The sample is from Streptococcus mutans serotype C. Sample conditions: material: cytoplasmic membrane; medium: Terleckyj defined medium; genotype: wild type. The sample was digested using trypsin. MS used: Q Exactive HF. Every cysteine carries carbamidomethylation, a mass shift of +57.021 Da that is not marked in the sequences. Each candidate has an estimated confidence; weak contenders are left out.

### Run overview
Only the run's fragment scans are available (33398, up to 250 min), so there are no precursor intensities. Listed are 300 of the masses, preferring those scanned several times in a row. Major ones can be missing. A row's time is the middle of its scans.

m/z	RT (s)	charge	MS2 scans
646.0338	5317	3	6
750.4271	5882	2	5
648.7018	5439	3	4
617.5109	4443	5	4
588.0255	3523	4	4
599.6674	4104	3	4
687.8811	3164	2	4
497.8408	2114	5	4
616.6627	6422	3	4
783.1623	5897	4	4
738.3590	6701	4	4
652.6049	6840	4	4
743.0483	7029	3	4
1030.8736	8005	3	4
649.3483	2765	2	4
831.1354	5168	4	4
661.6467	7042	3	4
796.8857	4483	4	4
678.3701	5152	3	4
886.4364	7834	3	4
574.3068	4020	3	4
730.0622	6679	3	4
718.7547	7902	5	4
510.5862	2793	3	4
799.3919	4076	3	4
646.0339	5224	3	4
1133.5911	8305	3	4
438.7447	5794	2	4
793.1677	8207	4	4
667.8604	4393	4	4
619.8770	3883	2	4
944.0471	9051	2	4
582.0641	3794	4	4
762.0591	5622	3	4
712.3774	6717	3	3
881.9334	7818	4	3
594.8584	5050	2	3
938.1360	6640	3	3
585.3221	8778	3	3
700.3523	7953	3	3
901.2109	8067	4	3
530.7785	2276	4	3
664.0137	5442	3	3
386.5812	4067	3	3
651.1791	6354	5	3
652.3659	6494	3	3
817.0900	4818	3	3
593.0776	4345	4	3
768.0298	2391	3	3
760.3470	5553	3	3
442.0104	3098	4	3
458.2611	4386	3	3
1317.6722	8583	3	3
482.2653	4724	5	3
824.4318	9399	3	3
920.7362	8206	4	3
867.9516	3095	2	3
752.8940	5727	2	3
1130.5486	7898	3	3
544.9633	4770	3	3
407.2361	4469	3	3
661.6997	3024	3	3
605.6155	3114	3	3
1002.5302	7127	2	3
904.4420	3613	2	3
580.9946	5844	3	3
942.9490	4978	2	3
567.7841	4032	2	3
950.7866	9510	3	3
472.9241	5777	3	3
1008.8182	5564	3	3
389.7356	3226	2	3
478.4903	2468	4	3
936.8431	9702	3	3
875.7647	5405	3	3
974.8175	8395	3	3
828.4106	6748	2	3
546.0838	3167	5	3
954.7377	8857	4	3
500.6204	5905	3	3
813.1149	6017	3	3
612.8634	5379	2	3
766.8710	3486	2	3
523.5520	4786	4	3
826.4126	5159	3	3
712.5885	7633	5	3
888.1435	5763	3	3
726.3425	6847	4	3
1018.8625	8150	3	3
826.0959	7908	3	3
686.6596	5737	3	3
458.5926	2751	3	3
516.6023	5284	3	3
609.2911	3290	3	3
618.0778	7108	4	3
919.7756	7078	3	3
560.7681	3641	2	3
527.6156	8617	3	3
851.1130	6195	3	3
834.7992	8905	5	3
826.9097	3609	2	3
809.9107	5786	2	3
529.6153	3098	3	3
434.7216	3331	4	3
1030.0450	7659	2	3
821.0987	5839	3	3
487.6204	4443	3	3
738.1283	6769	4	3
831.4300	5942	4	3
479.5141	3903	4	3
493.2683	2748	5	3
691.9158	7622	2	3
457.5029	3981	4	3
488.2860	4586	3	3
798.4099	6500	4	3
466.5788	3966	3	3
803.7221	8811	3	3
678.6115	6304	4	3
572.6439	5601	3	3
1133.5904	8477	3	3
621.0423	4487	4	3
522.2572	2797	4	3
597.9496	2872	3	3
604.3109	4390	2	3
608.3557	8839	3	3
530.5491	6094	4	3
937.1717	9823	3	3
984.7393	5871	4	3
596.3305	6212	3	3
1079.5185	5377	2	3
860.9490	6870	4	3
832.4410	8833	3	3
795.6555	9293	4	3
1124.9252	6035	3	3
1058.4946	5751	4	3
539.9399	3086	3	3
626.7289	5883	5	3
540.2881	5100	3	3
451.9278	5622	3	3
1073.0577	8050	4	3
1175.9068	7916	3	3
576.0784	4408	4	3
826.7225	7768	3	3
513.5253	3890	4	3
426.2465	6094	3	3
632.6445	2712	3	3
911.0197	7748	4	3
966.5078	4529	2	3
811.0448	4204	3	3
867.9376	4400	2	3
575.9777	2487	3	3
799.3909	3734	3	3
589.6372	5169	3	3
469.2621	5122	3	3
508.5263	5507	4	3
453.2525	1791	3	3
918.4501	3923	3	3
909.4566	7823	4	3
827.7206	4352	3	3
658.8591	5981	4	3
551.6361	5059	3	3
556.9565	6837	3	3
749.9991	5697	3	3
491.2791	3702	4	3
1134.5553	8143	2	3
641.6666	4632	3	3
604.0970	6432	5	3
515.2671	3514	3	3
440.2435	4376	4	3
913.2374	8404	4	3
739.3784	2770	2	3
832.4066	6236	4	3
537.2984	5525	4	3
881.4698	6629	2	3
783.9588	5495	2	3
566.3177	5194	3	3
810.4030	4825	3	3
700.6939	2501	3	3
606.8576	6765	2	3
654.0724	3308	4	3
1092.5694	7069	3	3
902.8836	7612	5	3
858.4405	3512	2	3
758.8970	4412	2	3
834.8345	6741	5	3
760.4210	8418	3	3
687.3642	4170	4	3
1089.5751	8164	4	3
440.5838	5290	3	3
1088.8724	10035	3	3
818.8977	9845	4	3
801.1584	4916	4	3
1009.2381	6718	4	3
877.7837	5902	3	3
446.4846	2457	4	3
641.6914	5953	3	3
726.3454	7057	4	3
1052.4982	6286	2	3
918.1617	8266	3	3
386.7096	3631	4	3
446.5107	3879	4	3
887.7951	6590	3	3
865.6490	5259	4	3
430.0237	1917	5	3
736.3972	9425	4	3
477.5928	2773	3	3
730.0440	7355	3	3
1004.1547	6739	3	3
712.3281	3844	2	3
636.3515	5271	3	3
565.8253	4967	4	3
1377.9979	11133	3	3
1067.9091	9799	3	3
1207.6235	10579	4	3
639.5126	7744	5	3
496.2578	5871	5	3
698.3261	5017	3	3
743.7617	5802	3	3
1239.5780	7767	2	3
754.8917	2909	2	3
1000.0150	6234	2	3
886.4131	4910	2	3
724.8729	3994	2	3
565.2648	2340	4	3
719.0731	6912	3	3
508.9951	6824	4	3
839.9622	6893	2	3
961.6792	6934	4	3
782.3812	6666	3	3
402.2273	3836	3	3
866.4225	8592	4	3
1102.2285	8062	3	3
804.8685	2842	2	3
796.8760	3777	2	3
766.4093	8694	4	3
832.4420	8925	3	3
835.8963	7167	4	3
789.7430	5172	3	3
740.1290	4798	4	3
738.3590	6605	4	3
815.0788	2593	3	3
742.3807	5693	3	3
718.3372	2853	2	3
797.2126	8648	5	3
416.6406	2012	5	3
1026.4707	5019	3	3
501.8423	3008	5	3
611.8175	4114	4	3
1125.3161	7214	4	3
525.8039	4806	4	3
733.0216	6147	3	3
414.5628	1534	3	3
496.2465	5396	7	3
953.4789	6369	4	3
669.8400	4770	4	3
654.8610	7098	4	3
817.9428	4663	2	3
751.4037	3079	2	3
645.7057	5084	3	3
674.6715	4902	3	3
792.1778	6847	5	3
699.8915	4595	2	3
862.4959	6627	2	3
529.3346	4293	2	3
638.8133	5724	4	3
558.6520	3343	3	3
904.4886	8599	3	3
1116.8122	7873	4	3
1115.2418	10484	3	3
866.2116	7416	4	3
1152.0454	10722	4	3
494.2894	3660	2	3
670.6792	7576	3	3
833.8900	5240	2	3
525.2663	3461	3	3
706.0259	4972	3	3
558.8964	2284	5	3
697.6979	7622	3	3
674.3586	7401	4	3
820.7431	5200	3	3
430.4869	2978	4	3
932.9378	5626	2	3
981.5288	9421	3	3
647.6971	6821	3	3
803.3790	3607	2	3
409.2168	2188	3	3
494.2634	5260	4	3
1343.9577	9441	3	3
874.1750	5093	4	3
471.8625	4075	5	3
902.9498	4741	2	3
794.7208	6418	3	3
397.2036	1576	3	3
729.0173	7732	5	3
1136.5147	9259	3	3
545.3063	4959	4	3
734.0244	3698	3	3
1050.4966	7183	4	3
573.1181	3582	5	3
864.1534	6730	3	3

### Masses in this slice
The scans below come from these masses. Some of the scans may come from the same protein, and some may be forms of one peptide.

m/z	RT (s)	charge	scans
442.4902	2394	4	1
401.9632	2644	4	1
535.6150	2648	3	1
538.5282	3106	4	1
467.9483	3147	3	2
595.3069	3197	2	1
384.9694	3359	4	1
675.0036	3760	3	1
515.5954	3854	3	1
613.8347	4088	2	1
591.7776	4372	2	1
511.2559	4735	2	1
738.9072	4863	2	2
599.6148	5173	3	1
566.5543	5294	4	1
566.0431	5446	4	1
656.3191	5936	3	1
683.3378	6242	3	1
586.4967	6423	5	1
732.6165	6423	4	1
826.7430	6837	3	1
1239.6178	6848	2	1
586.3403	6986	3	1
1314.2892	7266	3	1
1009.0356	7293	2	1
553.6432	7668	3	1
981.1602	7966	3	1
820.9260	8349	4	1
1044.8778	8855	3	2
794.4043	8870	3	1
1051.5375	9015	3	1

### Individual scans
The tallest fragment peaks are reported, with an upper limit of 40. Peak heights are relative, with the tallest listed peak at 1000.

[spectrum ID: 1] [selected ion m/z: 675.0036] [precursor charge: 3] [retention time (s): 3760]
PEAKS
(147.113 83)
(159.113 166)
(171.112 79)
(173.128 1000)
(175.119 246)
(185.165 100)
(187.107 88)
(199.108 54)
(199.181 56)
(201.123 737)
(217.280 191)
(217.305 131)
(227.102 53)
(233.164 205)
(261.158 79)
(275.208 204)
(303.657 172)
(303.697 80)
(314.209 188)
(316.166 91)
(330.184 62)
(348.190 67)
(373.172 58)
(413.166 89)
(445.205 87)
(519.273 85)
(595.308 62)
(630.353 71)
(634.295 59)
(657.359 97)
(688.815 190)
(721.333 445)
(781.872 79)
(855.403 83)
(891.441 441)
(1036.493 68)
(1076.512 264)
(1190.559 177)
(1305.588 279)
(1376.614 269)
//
Call: SLIFSVADNGQGISDEDKK
Certainty: 0.99
Protein: histidine kinase (IGS65_002630, A0AAX1K4U5)
What each peak is: y1 (147.113); y2 (275.208); y4 (519.273); y5 (634.295); y6 (721.333); y8 (891.441); y10 (1076.512); y11 (1190.559); y12 (1305.588); y13 (1376.614); y13++ (688.815); y15++ (781.872); y16++ (855.403); b2 (201.123); b3 (314.209); y3-NH3++ (187.107); a2 (173.128); int(VA) (171.112); int(IF-CO) (233.164); int(IF) (261.158); int(IFS) (348.190); int(EDK) (373.172)

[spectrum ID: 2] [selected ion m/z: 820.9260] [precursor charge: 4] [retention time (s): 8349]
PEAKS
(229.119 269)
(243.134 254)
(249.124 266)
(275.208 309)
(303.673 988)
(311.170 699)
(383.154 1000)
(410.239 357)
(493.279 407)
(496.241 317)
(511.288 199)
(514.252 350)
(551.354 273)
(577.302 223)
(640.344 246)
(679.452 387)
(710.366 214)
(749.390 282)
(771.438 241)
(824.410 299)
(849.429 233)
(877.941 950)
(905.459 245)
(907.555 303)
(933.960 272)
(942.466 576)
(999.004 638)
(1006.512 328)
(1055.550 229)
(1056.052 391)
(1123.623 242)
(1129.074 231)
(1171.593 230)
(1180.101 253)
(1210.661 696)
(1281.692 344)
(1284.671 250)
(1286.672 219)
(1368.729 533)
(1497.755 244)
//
Call: EVGDLPVNVTFIIEGAEESASTDLDKYLKK
Certainty: 0.99
Protein: M20/M25/M40 family metallo-hydrolase (IGS65_008925, A0AAX1K211)
What each peak is: y2 (275.208); y4 (551.354); y5 (679.452); y7 (907.555); y9 (1123.623); y10 (1210.661); y11 (1281.692); y12 (1368.729); y13 (1497.755); y13++ (749.390); y15++ (849.429); y16++ (877.941); y17++ (942.466); y18++ (999.004); y19++ (1055.550); y20++ (1129.074); b2 (229.119); b5 (514.252); b7 (710.366); b8 (824.410); b11 (1171.593); b12 (1284.671); y17-NH3++ (933.960); b4-H2O (383.154); b5-H2O (496.241); b9-H2O (905.459); b10-H2O (1006.512); int(IE) (243.134); int(TF) (249.124); int(PVN) (311.170); int(PVNV) (410.239); int(PVNVT) (511.288); y19++ M+1 (1056.052)

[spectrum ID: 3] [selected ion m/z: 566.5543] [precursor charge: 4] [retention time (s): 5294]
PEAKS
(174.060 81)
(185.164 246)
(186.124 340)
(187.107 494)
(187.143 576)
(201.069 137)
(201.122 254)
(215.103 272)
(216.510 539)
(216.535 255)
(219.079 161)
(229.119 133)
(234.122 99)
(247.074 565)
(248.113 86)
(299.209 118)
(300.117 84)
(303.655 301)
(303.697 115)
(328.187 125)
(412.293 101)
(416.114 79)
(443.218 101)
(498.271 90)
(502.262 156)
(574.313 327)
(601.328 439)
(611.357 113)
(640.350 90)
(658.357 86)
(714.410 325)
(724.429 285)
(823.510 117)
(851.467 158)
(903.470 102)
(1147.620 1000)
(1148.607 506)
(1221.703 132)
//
Call: MDVIDMIGKIPAQHIVSNGPK
Certainty: 0.90
Protein: Glucan 1,6-alpha-glucosidase (dexB, Q99040)
What each peak is: y5 (502.262); y6 (601.328); y7 (714.410); y8 (851.467); y11 (1147.620); y11++ (574.313); b2 (247.074); a2 (219.079); int(IGK) (299.209); int(DVI) (328.187); int(IGKI) (412.293)

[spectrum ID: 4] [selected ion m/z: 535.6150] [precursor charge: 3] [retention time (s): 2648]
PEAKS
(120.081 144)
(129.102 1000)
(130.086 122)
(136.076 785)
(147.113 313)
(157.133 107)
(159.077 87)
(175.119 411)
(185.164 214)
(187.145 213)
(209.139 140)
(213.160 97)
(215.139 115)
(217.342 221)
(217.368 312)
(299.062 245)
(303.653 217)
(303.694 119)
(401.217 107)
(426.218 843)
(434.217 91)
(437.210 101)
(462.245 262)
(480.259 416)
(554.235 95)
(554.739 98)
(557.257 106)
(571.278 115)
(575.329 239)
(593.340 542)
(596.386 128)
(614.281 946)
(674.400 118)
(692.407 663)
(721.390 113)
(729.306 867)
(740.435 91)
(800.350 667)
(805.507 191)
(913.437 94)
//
Call: AGHTLIVLADGMGGHR
Certainty: 0.99
Protein: protein-serine/threonine phosphatase (IGS65_005505, A0AAX1K4X2)
What each peak is: y1 (175.119); y4 (426.218); y5 (557.257); y6 (614.281); y7 (729.306); y8 (800.350); y9 (913.437); b5 (480.259); b6 (593.340); b7 (692.407); b8 (805.507); b5-H2O (462.245); b6-H2O (575.329); b7-H2O (674.400); int(IV-CO) (185.164); int(TL-CO) (187.145); int(IV) (213.160); int(TL) (215.139)

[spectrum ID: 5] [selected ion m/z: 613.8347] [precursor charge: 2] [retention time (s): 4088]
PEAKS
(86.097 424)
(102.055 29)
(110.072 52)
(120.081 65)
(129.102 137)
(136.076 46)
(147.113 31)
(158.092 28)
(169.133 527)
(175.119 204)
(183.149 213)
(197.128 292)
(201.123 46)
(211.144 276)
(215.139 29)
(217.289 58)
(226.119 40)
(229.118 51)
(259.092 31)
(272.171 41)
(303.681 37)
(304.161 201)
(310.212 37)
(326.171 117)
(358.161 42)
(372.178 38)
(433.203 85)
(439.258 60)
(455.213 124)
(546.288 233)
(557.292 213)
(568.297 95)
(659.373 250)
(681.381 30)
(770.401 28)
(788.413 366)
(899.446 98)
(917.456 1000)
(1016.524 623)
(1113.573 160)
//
Call: no reliable match

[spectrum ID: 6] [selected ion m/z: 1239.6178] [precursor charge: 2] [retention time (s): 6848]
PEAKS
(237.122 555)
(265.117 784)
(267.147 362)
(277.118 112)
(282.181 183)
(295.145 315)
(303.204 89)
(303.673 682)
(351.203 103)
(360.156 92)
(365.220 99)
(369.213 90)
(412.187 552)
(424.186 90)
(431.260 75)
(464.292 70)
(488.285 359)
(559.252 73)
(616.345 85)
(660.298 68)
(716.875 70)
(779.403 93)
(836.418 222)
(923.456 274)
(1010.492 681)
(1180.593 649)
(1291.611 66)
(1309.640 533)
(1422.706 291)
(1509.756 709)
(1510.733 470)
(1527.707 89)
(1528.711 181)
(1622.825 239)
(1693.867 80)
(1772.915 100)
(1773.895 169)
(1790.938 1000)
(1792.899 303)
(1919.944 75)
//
Call: TYFFEPALSIEGLSSGYQGQGVK
Certainty: 0.99
Protein: M20/M25/M40 family metallo-hydrolase (IGS65_008925, A0AAX1K211)
What each peak is: y3 (303.204); y4 (431.260); y5 (488.285); y6 (616.345); y7 (779.403); y8 (836.418); y9 (923.456); y10 (1010.492); y12 (1180.593); y13 (1309.640); y14 (1422.706); y15 (1509.756); y16 (1622.825); y17 (1693.867); y18 (1790.938); y19 (1919.944); b2 (265.117); b3 (412.187); b4 (559.252); y13-H2O (1291.611); y18-H2O (1772.915); y18-NH3 (1773.895); a2 (237.122); int(FF-CO) (267.147); int(FE) (277.118); int(PAL) (282.181); int(FF) (295.145); int(PALS) (369.213); int(FFE) (424.186)

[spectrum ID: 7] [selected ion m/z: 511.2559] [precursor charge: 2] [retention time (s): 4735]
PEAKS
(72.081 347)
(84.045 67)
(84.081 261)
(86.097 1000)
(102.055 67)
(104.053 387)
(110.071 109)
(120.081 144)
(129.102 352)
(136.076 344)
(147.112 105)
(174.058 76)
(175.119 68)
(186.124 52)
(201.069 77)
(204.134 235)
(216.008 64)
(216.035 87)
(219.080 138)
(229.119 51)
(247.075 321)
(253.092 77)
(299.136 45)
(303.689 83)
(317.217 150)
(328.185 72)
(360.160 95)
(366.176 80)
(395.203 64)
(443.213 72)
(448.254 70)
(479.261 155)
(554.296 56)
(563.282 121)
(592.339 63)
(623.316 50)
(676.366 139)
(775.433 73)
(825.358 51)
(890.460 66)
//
Call: MDVIDMIGK
Certainty: 0.99
Protein: Glucan 1,6-alpha-glucosidase (dexB, Q99040)
What each peak is: y1 (147.112); y2 (204.134); y3 (317.217); y4 (448.254); y5 (563.282); y6 (676.366); y7 (775.433); y8 (890.460); b2 (247.075); y1-H2O (129.102); y2-H2O (186.124); a2 (219.080); int(ID) (229.119); int(DVI) (328.185); int(IDM) (360.160); int(DVID) (443.213); imm. V (72.081); imm. K-NH3 (84.081); imm. L/I (86.097); imm. M (104.053)
Likely interfering peptide: HDILILSDDIYGR, 3+, precursor 510.60. Ions: y1 (175.119); b2 (253.092); b3 (366.176); y3 (395.203); b4 (479.261); b5 (592.339)

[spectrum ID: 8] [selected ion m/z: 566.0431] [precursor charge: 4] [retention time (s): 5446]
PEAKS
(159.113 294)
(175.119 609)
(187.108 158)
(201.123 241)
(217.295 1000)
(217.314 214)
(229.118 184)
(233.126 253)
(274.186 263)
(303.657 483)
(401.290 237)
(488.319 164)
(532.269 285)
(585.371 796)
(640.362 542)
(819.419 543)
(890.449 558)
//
Call: KPEATILDSSESIASSLEEVR
Certainty: 0.90
Protein: histidine kinase (IGS65_002630, A0AAX1K4U5)
What each peak is: y1 (175.119); y2 (274.186); y4 (532.269); y7 (819.419); y8 (890.449); b6 (640.362); int(SI) (201.123); int(LD) (229.118)

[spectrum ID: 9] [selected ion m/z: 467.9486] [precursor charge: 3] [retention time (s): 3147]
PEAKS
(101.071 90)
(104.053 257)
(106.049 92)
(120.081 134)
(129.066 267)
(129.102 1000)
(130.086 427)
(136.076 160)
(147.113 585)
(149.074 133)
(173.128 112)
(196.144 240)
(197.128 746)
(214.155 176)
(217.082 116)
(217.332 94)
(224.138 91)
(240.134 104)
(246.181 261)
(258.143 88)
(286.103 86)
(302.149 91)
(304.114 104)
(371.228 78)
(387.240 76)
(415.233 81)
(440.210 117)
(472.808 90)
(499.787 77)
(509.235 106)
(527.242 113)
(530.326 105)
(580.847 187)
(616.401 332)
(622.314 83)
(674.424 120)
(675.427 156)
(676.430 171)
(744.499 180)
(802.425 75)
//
Call: QITDSLKGSIIVK
Certainty: 0.99
Protein: histidine kinase (IGS65_002630, A0AAX1K4U5)
What each peak is: y1 (147.113); y2 (246.181); y6 (616.401); y7 (744.499); y9++ (472.808); y10++ (530.326); y11++ (580.847); y1-H2O (129.102); y1-NH3 (130.086); b2-H2O (224.138); b4-H2O (440.210); b5-H2O (527.242); a1 (101.071); a2 (214.155); int(GSI-H2O) (240.134); int(GSI) (258.143); int(TDS-H2O) (286.103); int(TDS) (304.114); int(GSII) (371.228)

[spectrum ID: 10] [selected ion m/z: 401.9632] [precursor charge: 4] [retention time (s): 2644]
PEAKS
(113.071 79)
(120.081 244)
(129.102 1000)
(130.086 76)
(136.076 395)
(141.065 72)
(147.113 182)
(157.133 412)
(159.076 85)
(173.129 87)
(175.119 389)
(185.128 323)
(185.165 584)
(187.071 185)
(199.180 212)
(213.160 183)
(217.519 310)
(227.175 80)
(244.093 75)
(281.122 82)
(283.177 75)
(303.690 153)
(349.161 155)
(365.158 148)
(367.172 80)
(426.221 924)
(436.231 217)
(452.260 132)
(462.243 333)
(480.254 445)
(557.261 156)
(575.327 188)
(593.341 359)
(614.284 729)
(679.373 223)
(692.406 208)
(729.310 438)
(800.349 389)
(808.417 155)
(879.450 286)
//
The same neutral mass as scan 4, at another charge and at about the same time. Shared peaks include scan 4's b6, b7, y1, y4, y5, y6, y7 and y8.
Call: AGHTLIVLADGMGGHR
Certainty: 0.99
Protein: protein-serine/threonine phosphatase (IGS65_005505, A0AAX1K4X2)
What each peak is: y1 (175.119); y4 (426.221); y5 (557.261); y6 (614.284); y7 (729.310); y7++ (365.158); y8 (800.349); b4 (367.172); b5 (480.254); b6 (593.341); b7 (692.406); b4-H2O (349.161); b5-H2O (462.243); b6-H2O (575.327); a5 (452.260); int(LA-CO) (157.133); int(AD-CO) (159.076); int(LA) (185.128); int(IV-CO) (185.165); int(AD) (187.071); int(LI-CO) (199.180); int(IV) (213.160); int(LI) (227.175); int(ADG) (244.093)

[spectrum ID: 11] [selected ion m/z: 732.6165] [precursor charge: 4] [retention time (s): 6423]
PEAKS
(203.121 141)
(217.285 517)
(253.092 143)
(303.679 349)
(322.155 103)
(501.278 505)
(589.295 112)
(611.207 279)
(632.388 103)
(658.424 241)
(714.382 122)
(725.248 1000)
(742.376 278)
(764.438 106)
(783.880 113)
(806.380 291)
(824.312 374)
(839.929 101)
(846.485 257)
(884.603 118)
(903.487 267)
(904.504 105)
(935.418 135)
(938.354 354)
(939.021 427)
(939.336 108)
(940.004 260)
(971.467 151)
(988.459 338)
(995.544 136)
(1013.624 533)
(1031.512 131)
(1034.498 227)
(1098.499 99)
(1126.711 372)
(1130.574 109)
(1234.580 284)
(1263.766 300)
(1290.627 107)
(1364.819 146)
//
Call: DHGGDENVNLADYYTHIELIKELIR
Certainty: 0.99
Protein: M20/M25/M40 family metallo-hydrolase (IGS65_008925, A0AAX1K211)
What each peak is: y5 (658.424); y7 (884.603); y8 (1013.624); y9 (1126.711); y10 (1263.766); y10++ (632.388); y11 (1364.819); y12++ (764.438); y14++ (903.487); y15++ (939.021); y16++ (995.544); b2 (253.092); b6 (611.207); b7 (725.248); b8 (824.312); b9 (938.354)

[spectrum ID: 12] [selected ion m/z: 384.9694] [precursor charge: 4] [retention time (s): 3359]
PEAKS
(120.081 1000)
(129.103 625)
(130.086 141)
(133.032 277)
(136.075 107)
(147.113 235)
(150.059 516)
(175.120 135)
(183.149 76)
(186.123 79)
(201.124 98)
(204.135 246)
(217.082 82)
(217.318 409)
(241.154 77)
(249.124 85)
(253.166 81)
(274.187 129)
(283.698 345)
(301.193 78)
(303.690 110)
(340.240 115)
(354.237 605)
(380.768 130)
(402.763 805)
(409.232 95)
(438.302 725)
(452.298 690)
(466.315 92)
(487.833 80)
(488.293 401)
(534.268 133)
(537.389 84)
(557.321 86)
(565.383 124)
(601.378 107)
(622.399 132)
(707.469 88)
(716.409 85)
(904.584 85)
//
Call: MKISLFTDIGQKR
Certainty: 0.90
Protein: protein-serine/threonine phosphatase (IGS65_005505, A0AAX1K4X2)
What each peak is: y1 (175.120); y4 (488.293); y5 (601.378); y5++ (301.193); y6 (716.409); y7++ (409.232); imm. F (120.081)

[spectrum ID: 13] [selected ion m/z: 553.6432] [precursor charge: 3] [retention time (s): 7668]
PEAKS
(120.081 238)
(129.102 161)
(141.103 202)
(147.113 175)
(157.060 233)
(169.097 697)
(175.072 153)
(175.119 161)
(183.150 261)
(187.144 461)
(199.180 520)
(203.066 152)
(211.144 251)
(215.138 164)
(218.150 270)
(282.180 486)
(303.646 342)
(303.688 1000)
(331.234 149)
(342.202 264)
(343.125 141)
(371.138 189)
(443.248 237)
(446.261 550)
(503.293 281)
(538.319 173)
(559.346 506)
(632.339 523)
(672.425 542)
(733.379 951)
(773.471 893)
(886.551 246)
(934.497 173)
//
Call: SDMSAPAILTIIDLAK
Certainty: 0.90
Protein: M20/M25/M40 family metallo-hydrolase (IGS65_008925, A0AAX1K211)
What each peak is: y1 (147.113); y2 (218.150); y3 (331.234); y4 (446.261); y5 (559.346); y6 (672.425); y7 (773.471); y8 (886.551); b2 (203.066); y1-H2O (129.102); a2 (175.072); int(PAI) (282.180); int(IID) (342.202); int(TIID) (443.248)

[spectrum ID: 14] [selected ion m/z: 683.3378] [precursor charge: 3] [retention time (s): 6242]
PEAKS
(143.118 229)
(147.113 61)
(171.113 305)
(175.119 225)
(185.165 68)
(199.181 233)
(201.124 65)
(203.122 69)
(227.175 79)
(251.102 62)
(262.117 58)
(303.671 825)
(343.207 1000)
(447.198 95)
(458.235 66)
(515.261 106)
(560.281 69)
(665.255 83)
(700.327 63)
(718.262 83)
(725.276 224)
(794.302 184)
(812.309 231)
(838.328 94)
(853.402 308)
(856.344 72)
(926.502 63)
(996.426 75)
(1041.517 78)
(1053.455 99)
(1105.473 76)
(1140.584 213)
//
Call: unknown

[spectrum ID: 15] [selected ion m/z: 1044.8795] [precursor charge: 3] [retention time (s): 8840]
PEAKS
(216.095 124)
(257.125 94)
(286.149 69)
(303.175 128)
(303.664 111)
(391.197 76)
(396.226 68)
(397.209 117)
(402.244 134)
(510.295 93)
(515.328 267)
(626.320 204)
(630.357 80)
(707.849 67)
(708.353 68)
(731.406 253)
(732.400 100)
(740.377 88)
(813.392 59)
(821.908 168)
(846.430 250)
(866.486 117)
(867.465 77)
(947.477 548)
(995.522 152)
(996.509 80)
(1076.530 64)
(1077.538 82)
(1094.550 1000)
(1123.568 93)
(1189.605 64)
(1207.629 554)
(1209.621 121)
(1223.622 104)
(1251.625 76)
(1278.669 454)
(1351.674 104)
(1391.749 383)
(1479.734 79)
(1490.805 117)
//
Call: DLPALNKDQVEGAQYVIALFTDTDLVQR
Certainty: 0.99
Protein: Nitroreductase (SMU_1240c, Q8DTT3)
What each peak is: y2 (303.175); y3 (402.244); y4 (515.328); y5 (630.357); y6 (731.406); y7 (846.430); y8 (947.477); y9 (1094.550); y10 (1207.629); y11 (1278.669); y12 (1391.749); y13 (1490.805); b4 (397.209); b5 (510.295); b8 (867.465); b9 (995.522); b11 (1223.622); b13 (1351.674); b14 (1479.734); b14++ (740.377); b15++ (821.908); y2-NH3 (286.149); y9-H2O (1076.530); y10-H2O (1189.605); b10-NH3 (1077.538); b15-NH3++ (813.392); int(GAQ) (257.125); int(QYV) (391.197); int(PALN) (396.226)

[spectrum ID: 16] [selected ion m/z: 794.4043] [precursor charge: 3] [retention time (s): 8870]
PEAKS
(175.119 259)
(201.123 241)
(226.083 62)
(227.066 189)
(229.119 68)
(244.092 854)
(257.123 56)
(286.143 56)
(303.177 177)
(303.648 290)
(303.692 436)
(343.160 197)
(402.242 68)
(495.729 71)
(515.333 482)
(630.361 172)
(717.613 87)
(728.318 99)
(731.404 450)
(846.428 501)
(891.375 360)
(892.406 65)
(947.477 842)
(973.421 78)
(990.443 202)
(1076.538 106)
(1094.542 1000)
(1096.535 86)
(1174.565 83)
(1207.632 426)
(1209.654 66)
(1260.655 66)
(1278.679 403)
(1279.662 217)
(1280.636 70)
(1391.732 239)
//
Against scan 15, the neutral mass is about 751.43 Da lighter. Shared peaks include that scan's y5, y6, y7, y8, y9, y10, y11 and y12. Shifted by that mass: that scan's b9 to 244.092 (b2 here), b14 to 728.318 (b7 here).
Call: DQVEGAQYVIALFTDTDLVQR
Certainty: 0.99
Protein: Nitroreductase (SMU_1240c, Q8DTT3)
What each peak is: y1 (175.119); y2 (303.177); y3 (402.242); y4 (515.333); y5 (630.361); y6 (731.404); y7 (846.428); y8 (947.477); y9 (1094.542); y10 (1207.632); y11 (1278.679); y12 (1391.732); b2 (244.092); b3 (343.160); b7 (728.318); b8 (891.375); b9 (990.443); b11 (1174.565); y9-H2O (1076.538); y11-H2O (1260.655); b2-H2O (226.083); b2-NH3 (227.066); b9-NH3 (973.421); int(VE-CO) (201.123); int(VE) (229.119); int(GAQ) (257.123)

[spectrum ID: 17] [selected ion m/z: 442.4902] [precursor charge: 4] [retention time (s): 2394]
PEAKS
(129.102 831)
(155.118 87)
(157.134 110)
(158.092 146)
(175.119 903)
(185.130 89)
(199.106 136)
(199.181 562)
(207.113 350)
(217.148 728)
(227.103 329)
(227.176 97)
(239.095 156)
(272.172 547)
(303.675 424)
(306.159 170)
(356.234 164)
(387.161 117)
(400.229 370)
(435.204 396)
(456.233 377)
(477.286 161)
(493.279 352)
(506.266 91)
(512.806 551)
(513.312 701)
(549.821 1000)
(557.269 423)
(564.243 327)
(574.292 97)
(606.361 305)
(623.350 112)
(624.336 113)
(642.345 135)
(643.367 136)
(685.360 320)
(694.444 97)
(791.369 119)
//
Call: RDDGIKPEITEIQPR
Certainty: 0.99
Protein: histidine kinase (IGS65_002630, A0AAX1K4U5)
What each peak is: y1 (175.119); y2 (272.172); y3 (400.229); y4 (513.312); b3 (387.161); b5 (557.269); b6 (685.360); b8++ (456.233); y1-NH3 (158.092); y5-H2O (624.336)

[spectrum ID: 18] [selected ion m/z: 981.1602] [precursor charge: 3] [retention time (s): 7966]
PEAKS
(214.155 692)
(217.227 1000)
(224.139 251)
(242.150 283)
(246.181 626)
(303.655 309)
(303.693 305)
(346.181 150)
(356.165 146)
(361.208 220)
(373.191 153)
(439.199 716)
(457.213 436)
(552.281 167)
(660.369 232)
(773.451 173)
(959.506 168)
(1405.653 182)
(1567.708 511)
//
Call: QLMTILFDNAVKYTDNDGEIWLDVK
Certainty: 0.90
Protein: histidine kinase (IGS65_002630, A0AAX1K4U5)
What each peak is: y2 (246.181); y3 (361.208); y5 (660.369); y6 (773.451); y8 (959.506); y13 (1567.708); b2 (242.150); b3 (373.191); b2-H2O (224.139); b3-NH3 (356.165); b4-NH3 (457.213); a2 (214.155); int(LMT) (346.181)

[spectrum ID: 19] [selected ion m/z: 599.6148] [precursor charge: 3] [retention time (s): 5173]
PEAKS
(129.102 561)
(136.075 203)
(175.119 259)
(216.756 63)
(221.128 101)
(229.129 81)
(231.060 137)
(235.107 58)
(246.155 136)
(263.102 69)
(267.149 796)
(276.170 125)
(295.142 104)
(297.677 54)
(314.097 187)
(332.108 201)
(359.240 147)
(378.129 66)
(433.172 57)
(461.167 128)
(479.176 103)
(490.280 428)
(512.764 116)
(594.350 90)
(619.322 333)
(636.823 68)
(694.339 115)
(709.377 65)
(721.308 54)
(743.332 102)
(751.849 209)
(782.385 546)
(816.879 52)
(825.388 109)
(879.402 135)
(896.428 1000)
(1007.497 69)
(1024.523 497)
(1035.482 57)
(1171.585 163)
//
Call: FFDDTFKNYEMIAR
Certainty: 0.99
Protein: histidine kinase (IGS65_002630, A0AAX1K4U5)
What each peak is: y1 (175.119); y2 (246.155); y3 (359.240); y4 (490.280); y5 (619.322); y6 (782.385); y7 (896.428); y8 (1024.523); y8++ (512.764); y9 (1171.585); y10++ (636.823); y11++ (694.339); y12++ (751.849); y13++ (825.388); b2 (295.142); y2-NH3 (229.129); y7-NH3 (879.402); y8-NH3 (1007.497); y12-NH3++ (743.332); a2 (267.149); int(DD) (231.060); int(FD-CO) (235.107); int(FD) (263.102); int(FK) (276.170); int(DDT-H2O) (314.097); int(DDT) (332.108); int(FDD) (378.129); int(FDDT) (479.176); imm. Y (136.075)

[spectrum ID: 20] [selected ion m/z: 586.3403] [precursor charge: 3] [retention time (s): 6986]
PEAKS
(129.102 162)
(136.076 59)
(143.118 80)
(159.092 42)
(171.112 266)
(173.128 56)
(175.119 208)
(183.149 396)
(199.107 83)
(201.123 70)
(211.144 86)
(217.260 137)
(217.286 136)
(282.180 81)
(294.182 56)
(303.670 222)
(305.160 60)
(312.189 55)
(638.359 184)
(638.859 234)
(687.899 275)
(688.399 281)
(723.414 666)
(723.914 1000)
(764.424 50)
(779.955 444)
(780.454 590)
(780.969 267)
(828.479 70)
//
Call: TPLAVLQNRLESLFR
Certainty: 0.99
Protein: histidine kinase (IGS65_002630, A0AAX1K4U5)
What each peak is: y1 (175.119); y6 (764.424); y10++ (638.359); y11++ (687.899); y12++ (723.414); y13++ (779.955); y14++ (828.479); b2 (199.107); b3 (312.189); y2-NH3 (305.160); b3-H2O (294.182); a2 (171.112); int(PLA) (282.180); y10++ M+1 (638.859); y11++ M+1 (688.399); y12++ M+1 (723.914); y13++ M+1 (780.454)

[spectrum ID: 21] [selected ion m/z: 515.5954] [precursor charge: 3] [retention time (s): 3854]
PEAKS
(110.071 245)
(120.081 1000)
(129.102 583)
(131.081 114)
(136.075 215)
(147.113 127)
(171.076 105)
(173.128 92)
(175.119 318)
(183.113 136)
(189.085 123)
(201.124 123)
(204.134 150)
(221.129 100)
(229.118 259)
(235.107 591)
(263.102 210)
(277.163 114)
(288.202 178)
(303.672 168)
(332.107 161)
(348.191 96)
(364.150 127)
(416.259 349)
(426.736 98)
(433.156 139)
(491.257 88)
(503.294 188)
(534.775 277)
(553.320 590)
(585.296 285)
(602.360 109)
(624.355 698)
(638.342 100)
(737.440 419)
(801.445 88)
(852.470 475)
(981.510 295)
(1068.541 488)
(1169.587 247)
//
Call: not identified

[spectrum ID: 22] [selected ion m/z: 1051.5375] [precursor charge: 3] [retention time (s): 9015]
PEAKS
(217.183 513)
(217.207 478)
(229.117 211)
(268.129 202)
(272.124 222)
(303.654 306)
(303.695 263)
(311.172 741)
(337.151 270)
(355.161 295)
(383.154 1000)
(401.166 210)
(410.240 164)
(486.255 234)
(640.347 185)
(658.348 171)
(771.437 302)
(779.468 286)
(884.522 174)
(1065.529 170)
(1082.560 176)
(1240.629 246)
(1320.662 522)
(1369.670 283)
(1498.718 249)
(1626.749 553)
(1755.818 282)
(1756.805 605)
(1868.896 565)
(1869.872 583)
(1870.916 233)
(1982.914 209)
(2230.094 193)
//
Compared with scan 2, the neutral mass is about 128.08 Da lighter. Shared peaks include that scan's b2. Moved by the same mass: that scan's y7 to 779.468 (y6 here), y10 to 1082.560 (y9 here), y12 to 1240.629 (y11 here), y13 to 1369.670 (y12 here).
Call: EVGDLPVNVTFIIEGAEESASTDLDKYLK
Certainty: 0.90
Protein: M20/M25/M40 family metallo-hydrolase (IGS65_008925, A0AAX1K211)
What each peak is: y6 (779.468); y9 (1082.560); y11 (1240.629); y12 (1369.670); y13 (1498.718); y16 (1755.818); y17 (1868.896); y20 (2230.094); b2 (229.117); b4 (401.166); y9-NH3 (1065.529); b3-H2O (268.129); b4-H2O (383.154); int(VGD) (272.124); int(PVN) (311.172); int(PVNV) (410.240); int(PVNVTF) (658.348)

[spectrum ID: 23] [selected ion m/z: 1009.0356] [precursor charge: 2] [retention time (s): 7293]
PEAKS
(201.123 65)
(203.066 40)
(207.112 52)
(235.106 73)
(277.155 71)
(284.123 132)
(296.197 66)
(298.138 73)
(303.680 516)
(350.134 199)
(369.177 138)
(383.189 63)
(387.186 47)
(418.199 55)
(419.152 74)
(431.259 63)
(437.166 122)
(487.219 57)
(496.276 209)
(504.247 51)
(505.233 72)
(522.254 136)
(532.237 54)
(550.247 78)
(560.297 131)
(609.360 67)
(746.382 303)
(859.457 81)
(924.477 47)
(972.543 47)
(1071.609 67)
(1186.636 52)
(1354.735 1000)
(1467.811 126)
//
Call: YADSLLPADVLIWEQGVK
Certainty: 0.99
Protein: M20/M25/M40 family metallo-hydrolase (IGS65_008925, A0AAX1K211)
What each peak is: y4 (431.259); y5 (560.297); y6 (746.382); y7 (859.457); y8 (972.543); y9 (1071.609); y10 (1186.636); y12 (1354.735); y13 (1467.811); b2 (235.106); b3 (350.134); b4 (437.166); b5 (550.247); b4-H2O (419.152); b5-H2O (532.237); a2 (207.112); a5 (522.254); int(SL) (201.123); int(DS) (203.066); int(PAD) (284.123); int(PADV) (383.189); int(ADSL) (387.186); int(PADVL) (496.276); int(PADVLI) (609.360)

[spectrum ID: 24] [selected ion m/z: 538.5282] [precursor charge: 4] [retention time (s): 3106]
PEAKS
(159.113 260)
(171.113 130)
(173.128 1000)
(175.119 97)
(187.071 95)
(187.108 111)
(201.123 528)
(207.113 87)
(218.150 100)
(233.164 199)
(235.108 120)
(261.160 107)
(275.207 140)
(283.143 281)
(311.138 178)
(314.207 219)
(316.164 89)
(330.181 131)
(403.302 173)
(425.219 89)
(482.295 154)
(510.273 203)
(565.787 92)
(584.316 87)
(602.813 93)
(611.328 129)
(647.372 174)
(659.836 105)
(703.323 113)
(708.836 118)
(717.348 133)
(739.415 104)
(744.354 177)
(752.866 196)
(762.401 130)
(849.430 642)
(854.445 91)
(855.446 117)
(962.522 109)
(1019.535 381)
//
Compared with scan 1, the neutral mass is about 128.09 Da heavier. The peaks in common include that scan's b2, b3 and y2. Moved by the same mass, divided by the ion's charge: scan 1's y5 to 762.401 (y6 here), y6 to 849.430 (y7 here), y8 to 1019.535 (y9 here), y13++ to 752.866 (y14++ here).
Call: SLIFSVADNGQGISDEDKKK
Certainty: 0.99
Protein: histidine kinase (IGS65_002630, A0AAX1K4U5)
What each peak is: y2 (275.207); y3 (403.302); y6 (762.401); y7 (849.430); y7++ (425.219); y8 (962.522); y9 (1019.535); y9++ (510.273); y11++ (602.813); y12++ (659.836); y13++ (717.348); y14++ (752.866); b2 (201.123); b3 (314.207); b6 (647.372); y10-NH3++ (565.787); y13-NH3++ (708.836); y14-NH3++ (744.354); a2 (173.128); int(SV-CO) (159.113); int(VA) (171.113); int(AD) (187.071); int(SV) (187.108); int(FS-CO) (207.113); int(IF-CO) (233.164); int(FS) (235.108); int(IF) (261.160)

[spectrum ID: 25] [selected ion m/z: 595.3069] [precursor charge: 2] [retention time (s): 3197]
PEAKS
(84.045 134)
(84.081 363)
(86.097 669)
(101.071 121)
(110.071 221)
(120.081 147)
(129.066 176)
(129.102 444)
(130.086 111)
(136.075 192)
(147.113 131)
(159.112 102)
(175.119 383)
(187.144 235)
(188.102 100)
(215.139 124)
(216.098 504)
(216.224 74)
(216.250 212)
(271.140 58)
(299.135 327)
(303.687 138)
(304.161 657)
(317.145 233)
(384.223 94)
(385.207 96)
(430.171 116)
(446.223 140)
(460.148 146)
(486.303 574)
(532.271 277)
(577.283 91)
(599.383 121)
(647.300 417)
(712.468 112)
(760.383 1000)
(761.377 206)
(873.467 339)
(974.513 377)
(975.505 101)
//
Call: TNTILDIDER
Certainty: 0.99
Protein: Nitroreductase (SMU_1240c, Q8DTT3)
What each peak is: y1 (175.119); y2 (304.161); y4 (532.271); y5 (647.300); y6 (760.383); y7 (873.467); y8 (974.513); b2 (216.098); b3 (317.145); b3-H2O (299.135); a2 (188.102); int(TI-CO) (187.144); int(TI) (215.139); imm. E-H2O (84.045); imm. L/I (86.097)

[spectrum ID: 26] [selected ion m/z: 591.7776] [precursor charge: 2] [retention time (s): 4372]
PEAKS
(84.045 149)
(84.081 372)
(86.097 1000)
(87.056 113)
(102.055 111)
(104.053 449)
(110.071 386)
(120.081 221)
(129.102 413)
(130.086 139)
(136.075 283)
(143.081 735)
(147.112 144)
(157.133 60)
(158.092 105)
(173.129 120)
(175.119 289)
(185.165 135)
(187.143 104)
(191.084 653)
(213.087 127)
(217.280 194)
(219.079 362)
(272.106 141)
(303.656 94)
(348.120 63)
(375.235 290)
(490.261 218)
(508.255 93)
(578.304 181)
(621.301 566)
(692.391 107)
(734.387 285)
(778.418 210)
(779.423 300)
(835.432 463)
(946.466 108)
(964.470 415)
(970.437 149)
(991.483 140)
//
Call: SMETIMDSIR
Certainty: 0.99
Protein: Glucan 1,6-alpha-glucosidase (dexB, Q99040)
What each peak is: y1 (175.119); y3 (375.235); y4 (490.261); y5 (621.301); y6 (734.387); y7 (835.432); y8 (964.470); b2 (219.079); b3 (348.120); y1-NH3 (158.092); y8-H2O (946.466); a2 (191.084); imm. E-H2O (84.045); imm. L/I (86.097); imm. E (102.055); imm. M (104.053)

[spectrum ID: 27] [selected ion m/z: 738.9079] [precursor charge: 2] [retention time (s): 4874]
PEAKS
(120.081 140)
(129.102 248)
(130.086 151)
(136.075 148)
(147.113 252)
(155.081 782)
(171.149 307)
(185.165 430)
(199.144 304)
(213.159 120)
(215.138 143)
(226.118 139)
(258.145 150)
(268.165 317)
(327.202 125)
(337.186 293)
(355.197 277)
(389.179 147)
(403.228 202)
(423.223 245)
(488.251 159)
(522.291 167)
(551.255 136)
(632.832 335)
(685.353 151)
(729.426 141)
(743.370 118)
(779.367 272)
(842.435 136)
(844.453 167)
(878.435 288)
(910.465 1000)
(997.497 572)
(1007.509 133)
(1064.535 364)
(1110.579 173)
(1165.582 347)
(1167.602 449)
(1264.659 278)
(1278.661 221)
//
Call: LVPGLSPQYVFEK
Certainty: 0.99
Protein: M20/M25/M40 family metallo-hydrolase (IGS65_008925, A0AAX1K211)
What each peak is: y1 (147.113); y3 (423.223); y4 (522.291); y5 (685.353); y7 (910.465); y8 (997.497); y9 (1110.579); y10 (1167.602); y11 (1264.659); y11++ (632.832); b2 (213.159); y1-H2O (129.102); y1-NH3 (130.086); y2-H2O (258.145); a2 (185.165); int(PG) (155.081); int(PQ) (226.118); int(PGL) (268.165); int(PGLS) (355.197); int(PQY) (389.179); int(PQYV) (488.251); imm. F (120.081); imm. Y (136.075)
Likely interfering peptide: VVLTGYDVENIVR, 2+, precursor 738.91. Ions: b2 (199.144); y6 (729.426); y7 (844.453); y8 (1007.509); y9 (1064.535); y10 (1165.582); y11 (1278.661)

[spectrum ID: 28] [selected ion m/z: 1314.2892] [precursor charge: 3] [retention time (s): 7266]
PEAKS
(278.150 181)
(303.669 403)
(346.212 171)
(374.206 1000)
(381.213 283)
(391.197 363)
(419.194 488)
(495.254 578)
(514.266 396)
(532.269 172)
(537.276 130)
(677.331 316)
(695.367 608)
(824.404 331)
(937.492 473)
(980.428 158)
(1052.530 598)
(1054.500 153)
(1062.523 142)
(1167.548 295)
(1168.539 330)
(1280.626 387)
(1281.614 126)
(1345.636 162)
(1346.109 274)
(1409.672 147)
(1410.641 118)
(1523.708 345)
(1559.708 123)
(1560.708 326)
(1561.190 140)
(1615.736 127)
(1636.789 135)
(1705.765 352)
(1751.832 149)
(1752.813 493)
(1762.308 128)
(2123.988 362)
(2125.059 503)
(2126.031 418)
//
Call: GTPYIYQGEEIGMTNYPFKDLNELDDIESLNYAK
Certainty: 0.99
Protein: Glucan 1,6-alpha-glucosidase (dexB, Q99040)
What each peak is: y3 (381.213); y4 (495.254); y6 (695.367); y7 (824.404); y8 (937.492); y9 (1052.530); y10 (1167.548); y11 (1280.626); y12 (1409.672); y13 (1523.708); y14 (1636.789); y15 (1751.832); y18++ (1062.523); y23++ (1345.636); y27++ (1559.708); b4 (419.194); b5 (532.269); y30-H2O++ (1752.813); b5-H2O (514.266); b6-H2O (677.331); a4 (391.197); int(PYI) (374.206)

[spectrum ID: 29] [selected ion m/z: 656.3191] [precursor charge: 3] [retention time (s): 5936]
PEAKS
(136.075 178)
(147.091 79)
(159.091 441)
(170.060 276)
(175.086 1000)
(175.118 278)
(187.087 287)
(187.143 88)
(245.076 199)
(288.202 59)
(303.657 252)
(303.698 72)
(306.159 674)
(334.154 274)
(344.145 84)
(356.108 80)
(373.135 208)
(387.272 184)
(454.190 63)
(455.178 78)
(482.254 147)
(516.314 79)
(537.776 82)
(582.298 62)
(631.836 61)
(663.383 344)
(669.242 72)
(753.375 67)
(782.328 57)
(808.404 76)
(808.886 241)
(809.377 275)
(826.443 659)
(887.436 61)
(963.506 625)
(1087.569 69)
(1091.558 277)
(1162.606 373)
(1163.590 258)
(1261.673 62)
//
Call: FWQDEVAQHYFEVLR
Certainty: 0.98
Protein: M20/M25/M40 family metallo-hydrolase (IGS65_008925, A0AAX1K211)
What each peak is: y1 (175.118); y2 (288.202); y3 (387.272); y4 (516.314); y5 (663.383); y6 (826.443); y7 (963.506); y7++ (482.254); y8 (1091.558); y9 (1162.606); y10 (1261.673); y12++ (753.375); b2 (334.154); y8-NH3++ (537.776); y13-H2O++ (808.404); y13-NH3++ (808.886); b12-NH3++ (782.328); a2 (306.159); int(DE) (245.076); int(DEV) (344.145); int(QDE) (373.135); imm. Y (136.075); imm. W (159.091)

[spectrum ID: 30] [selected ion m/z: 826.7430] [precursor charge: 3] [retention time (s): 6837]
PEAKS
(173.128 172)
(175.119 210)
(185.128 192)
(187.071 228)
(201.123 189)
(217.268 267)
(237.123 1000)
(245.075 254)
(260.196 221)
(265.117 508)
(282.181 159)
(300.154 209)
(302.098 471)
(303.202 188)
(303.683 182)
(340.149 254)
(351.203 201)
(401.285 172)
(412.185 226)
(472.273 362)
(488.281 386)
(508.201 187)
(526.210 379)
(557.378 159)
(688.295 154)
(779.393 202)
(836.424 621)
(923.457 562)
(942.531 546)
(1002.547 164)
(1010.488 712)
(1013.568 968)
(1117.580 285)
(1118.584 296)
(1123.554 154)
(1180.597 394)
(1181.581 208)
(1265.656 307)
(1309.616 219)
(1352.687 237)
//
Same neutral mass as scan 6, at another charge and at about the same time. Recurring here: that scan's b3, y3, y5, y7, y8, y9, y10 and y12.
Call: TYFFEPALSIEGLSSGYQGQGVK
Certainty: 0.99
Protein: M20/M25/M40 family metallo-hydrolase (IGS65_008925, A0AAX1K211)
What each peak is: y3 (303.202); y5 (488.281); y7 (779.393); y8 (836.424); y9 (923.457); y10 (1010.488); y12 (1180.597); b2 (265.117); b3 (412.185); b5 (688.295); a2 (237.123); int(LS-CO) (173.128); int(AL) (185.128); int(EG) (187.071); int(LS) (201.123); int(PAL) (282.181); int(IEG) (300.154)

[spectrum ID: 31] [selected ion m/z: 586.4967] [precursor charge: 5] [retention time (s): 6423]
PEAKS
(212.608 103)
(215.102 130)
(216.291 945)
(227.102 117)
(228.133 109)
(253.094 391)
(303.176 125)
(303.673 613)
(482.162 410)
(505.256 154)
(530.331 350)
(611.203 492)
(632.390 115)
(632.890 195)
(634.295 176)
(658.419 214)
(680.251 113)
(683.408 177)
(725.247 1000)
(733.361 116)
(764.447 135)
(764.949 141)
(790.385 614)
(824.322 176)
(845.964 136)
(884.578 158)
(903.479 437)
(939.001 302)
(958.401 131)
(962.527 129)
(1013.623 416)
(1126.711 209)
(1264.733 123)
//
Call: DHGGDENVNLADYYTHIELIKELIR at M+1
Certainty: 0.90
Close rivals: DHGGDENVN(deam)LADYYTHIELIKELIR 0.05
Either deamidation, or the instrument picked a heavier isotope.
Protein: M20/M25/M40 family metallo-hydrolase (IGS65_008925, A0AAX1K211)
What each peak is for the leading candidate: y4 (530.331); y5 (658.419); y7 (884.578); y8 (1013.623); y9 (1126.711); y10++ (632.390); y12++ (764.447); y13++ (845.964); y14++ (903.479); y15++ (939.001); b2 (253.094); b5 (482.162); b6 (611.203); b7 (725.247); b8 (824.322); int(NL) (228.133); y10++ M+1 (632.890); y12++ M+1 (764.949)

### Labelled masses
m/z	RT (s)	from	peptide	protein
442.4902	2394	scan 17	RDDGIKPEITEIQPR	histidine kinase (A0AAX1K4U5)
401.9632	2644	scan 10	AGHTLIVLADGMGGHR	protein-serine/threonine phosphatase (A0AAX1K4X2)
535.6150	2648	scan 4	AGHTLIVLADGMGGHR	protein-serine/threonine phosphatase (A0AAX1K4X2)
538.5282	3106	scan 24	SLIFSVADNGQGISDEDKKK	histidine kinase (A0AAX1K4U5)
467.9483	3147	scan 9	QITDSLKGSIIVK	histidine kinase (A0AAX1K4U5)
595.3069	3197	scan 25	TNTILDIDER	Nitroreductase (Q8DTT3)
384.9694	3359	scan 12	MKISLFTDIGQKR	protein-serine/threonine phosphatase (A0AAX1K4X2)
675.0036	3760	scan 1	SLIFSVADNGQGISDEDKK	histidine kinase (A0AAX1K4U5)
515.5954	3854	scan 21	unknown	-
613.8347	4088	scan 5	unknown	-
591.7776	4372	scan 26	SMETIMDSIR	dexB
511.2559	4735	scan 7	MDVIDMIGK	dexB
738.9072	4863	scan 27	LVPGLSPQYVFEK	M20/M25/M40 family metallo-hydrolase (A0AAX1K211)
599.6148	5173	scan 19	FFDDTFKNYEMIAR	histidine kinase (A0AAX1K4U5)
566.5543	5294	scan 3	MDVIDMIGKIPAQHIVSNGPK	dexB
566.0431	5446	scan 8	KPEATILDSSESIASSLEEVR	histidine kinase (A0AAX1K4U5)
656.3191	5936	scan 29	FWQDEVAQHYFEVLR	M20/M25/M40 family metallo-hydrolase (A0AAX1K211)
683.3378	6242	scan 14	unknown	-
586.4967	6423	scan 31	DHGGDENVNLADYYTHIELIKELIR at M+1	M20/M25/M40 family metallo-hydrolase (A0AAX1K211)
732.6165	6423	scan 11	DHGGDENVNLADYYTHIELIKELIR	M20/M25/M40 family metallo-hydrolase (A0AAX1K211)
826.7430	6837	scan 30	TYFFEPALSIEGLSSGYQGQGVK	M20/M25/M40 family metallo-hydrolase (A0AAX1K211)
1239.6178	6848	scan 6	TYFFEPALSIEGLSSGYQGQGVK	M20/M25/M40 family metallo-hydrolase (A0AAX1K211)
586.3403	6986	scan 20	TPLAVLQNRLESLFR	histidine kinase (A0AAX1K4U5)
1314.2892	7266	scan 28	GTPYIYQGEEIGMTNYPFKDLNELDDIESLNYAK	dexB
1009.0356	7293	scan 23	YADSLLPADVLIWEQGVK	M20/M25/M40 family metallo-hydrolase (A0AAX1K211)
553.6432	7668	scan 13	SDMSAPAILTIIDLAK	M20/M25/M40 family metallo-hydrolase (A0AAX1K211)
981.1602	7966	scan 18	QLMTILFDNAVKYTDNDGEIWLDVK	histidine kinase (A0AAX1K4U5)
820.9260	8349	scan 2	EVGDLPVNVTFIIEGAEESASTDLDKYLKK	M20/M25/M40 family metallo-hydrolase (A0AAX1K211)
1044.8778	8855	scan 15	DLPALNKDQVEGAQYVIALFTDTDLVQR	Nitroreductase (Q8DTT3)
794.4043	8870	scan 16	DQVEGAQYVIALFTDTDLVQR	Nitroreductase (Q8DTT3)
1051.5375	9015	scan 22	EVGDLPVNVTFIIEGAEESASTDLDKYLK	M20/M25/M40 family metallo-hydrolase (A0AAX1K211)

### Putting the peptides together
- Scans 1, 8, 9, 17, 18, 19, 20 and 24: 8 peptides of histidine kinase (IGS65_002630, A0AAX1K4U5). These scans cover residues 227-262, 277-305, 330-354, 359-378 and 406-418 of its 435 residues.
- Scans 2, 6, 11, 13, 22, 23, 27, 29, 30 and 31: 8 peptides of M20/M25/M40 family metallo-hydrolase (IGS65_008925, A0AAX1K211). These scans cover residues 13-27, 141-188, 298-320, 335-347, 373-388 and 430-454 of its 457 residues.
- Scans 3, 7, 26 and 28: 4 peptides of Glucan 1,6-alpha-glucosidase (dexB, Q99040). These scans cover residues 193-213, 344-377 and 385-394 of its 536 residues.
- Scans 4, 10 and 12: 2 peptides of protein-serine/threonine phosphatase (IGS65_005505, A0AAX1K4X2). These scans cover residues 1-13 and 27-42 of its 247 residues.
- Scans 15, 16 and 25: 3 peptides of Nitroreductase (SMU_1240c, Q8DTT3). These scans cover residues 60-87 and 160-169 of its 200 residues.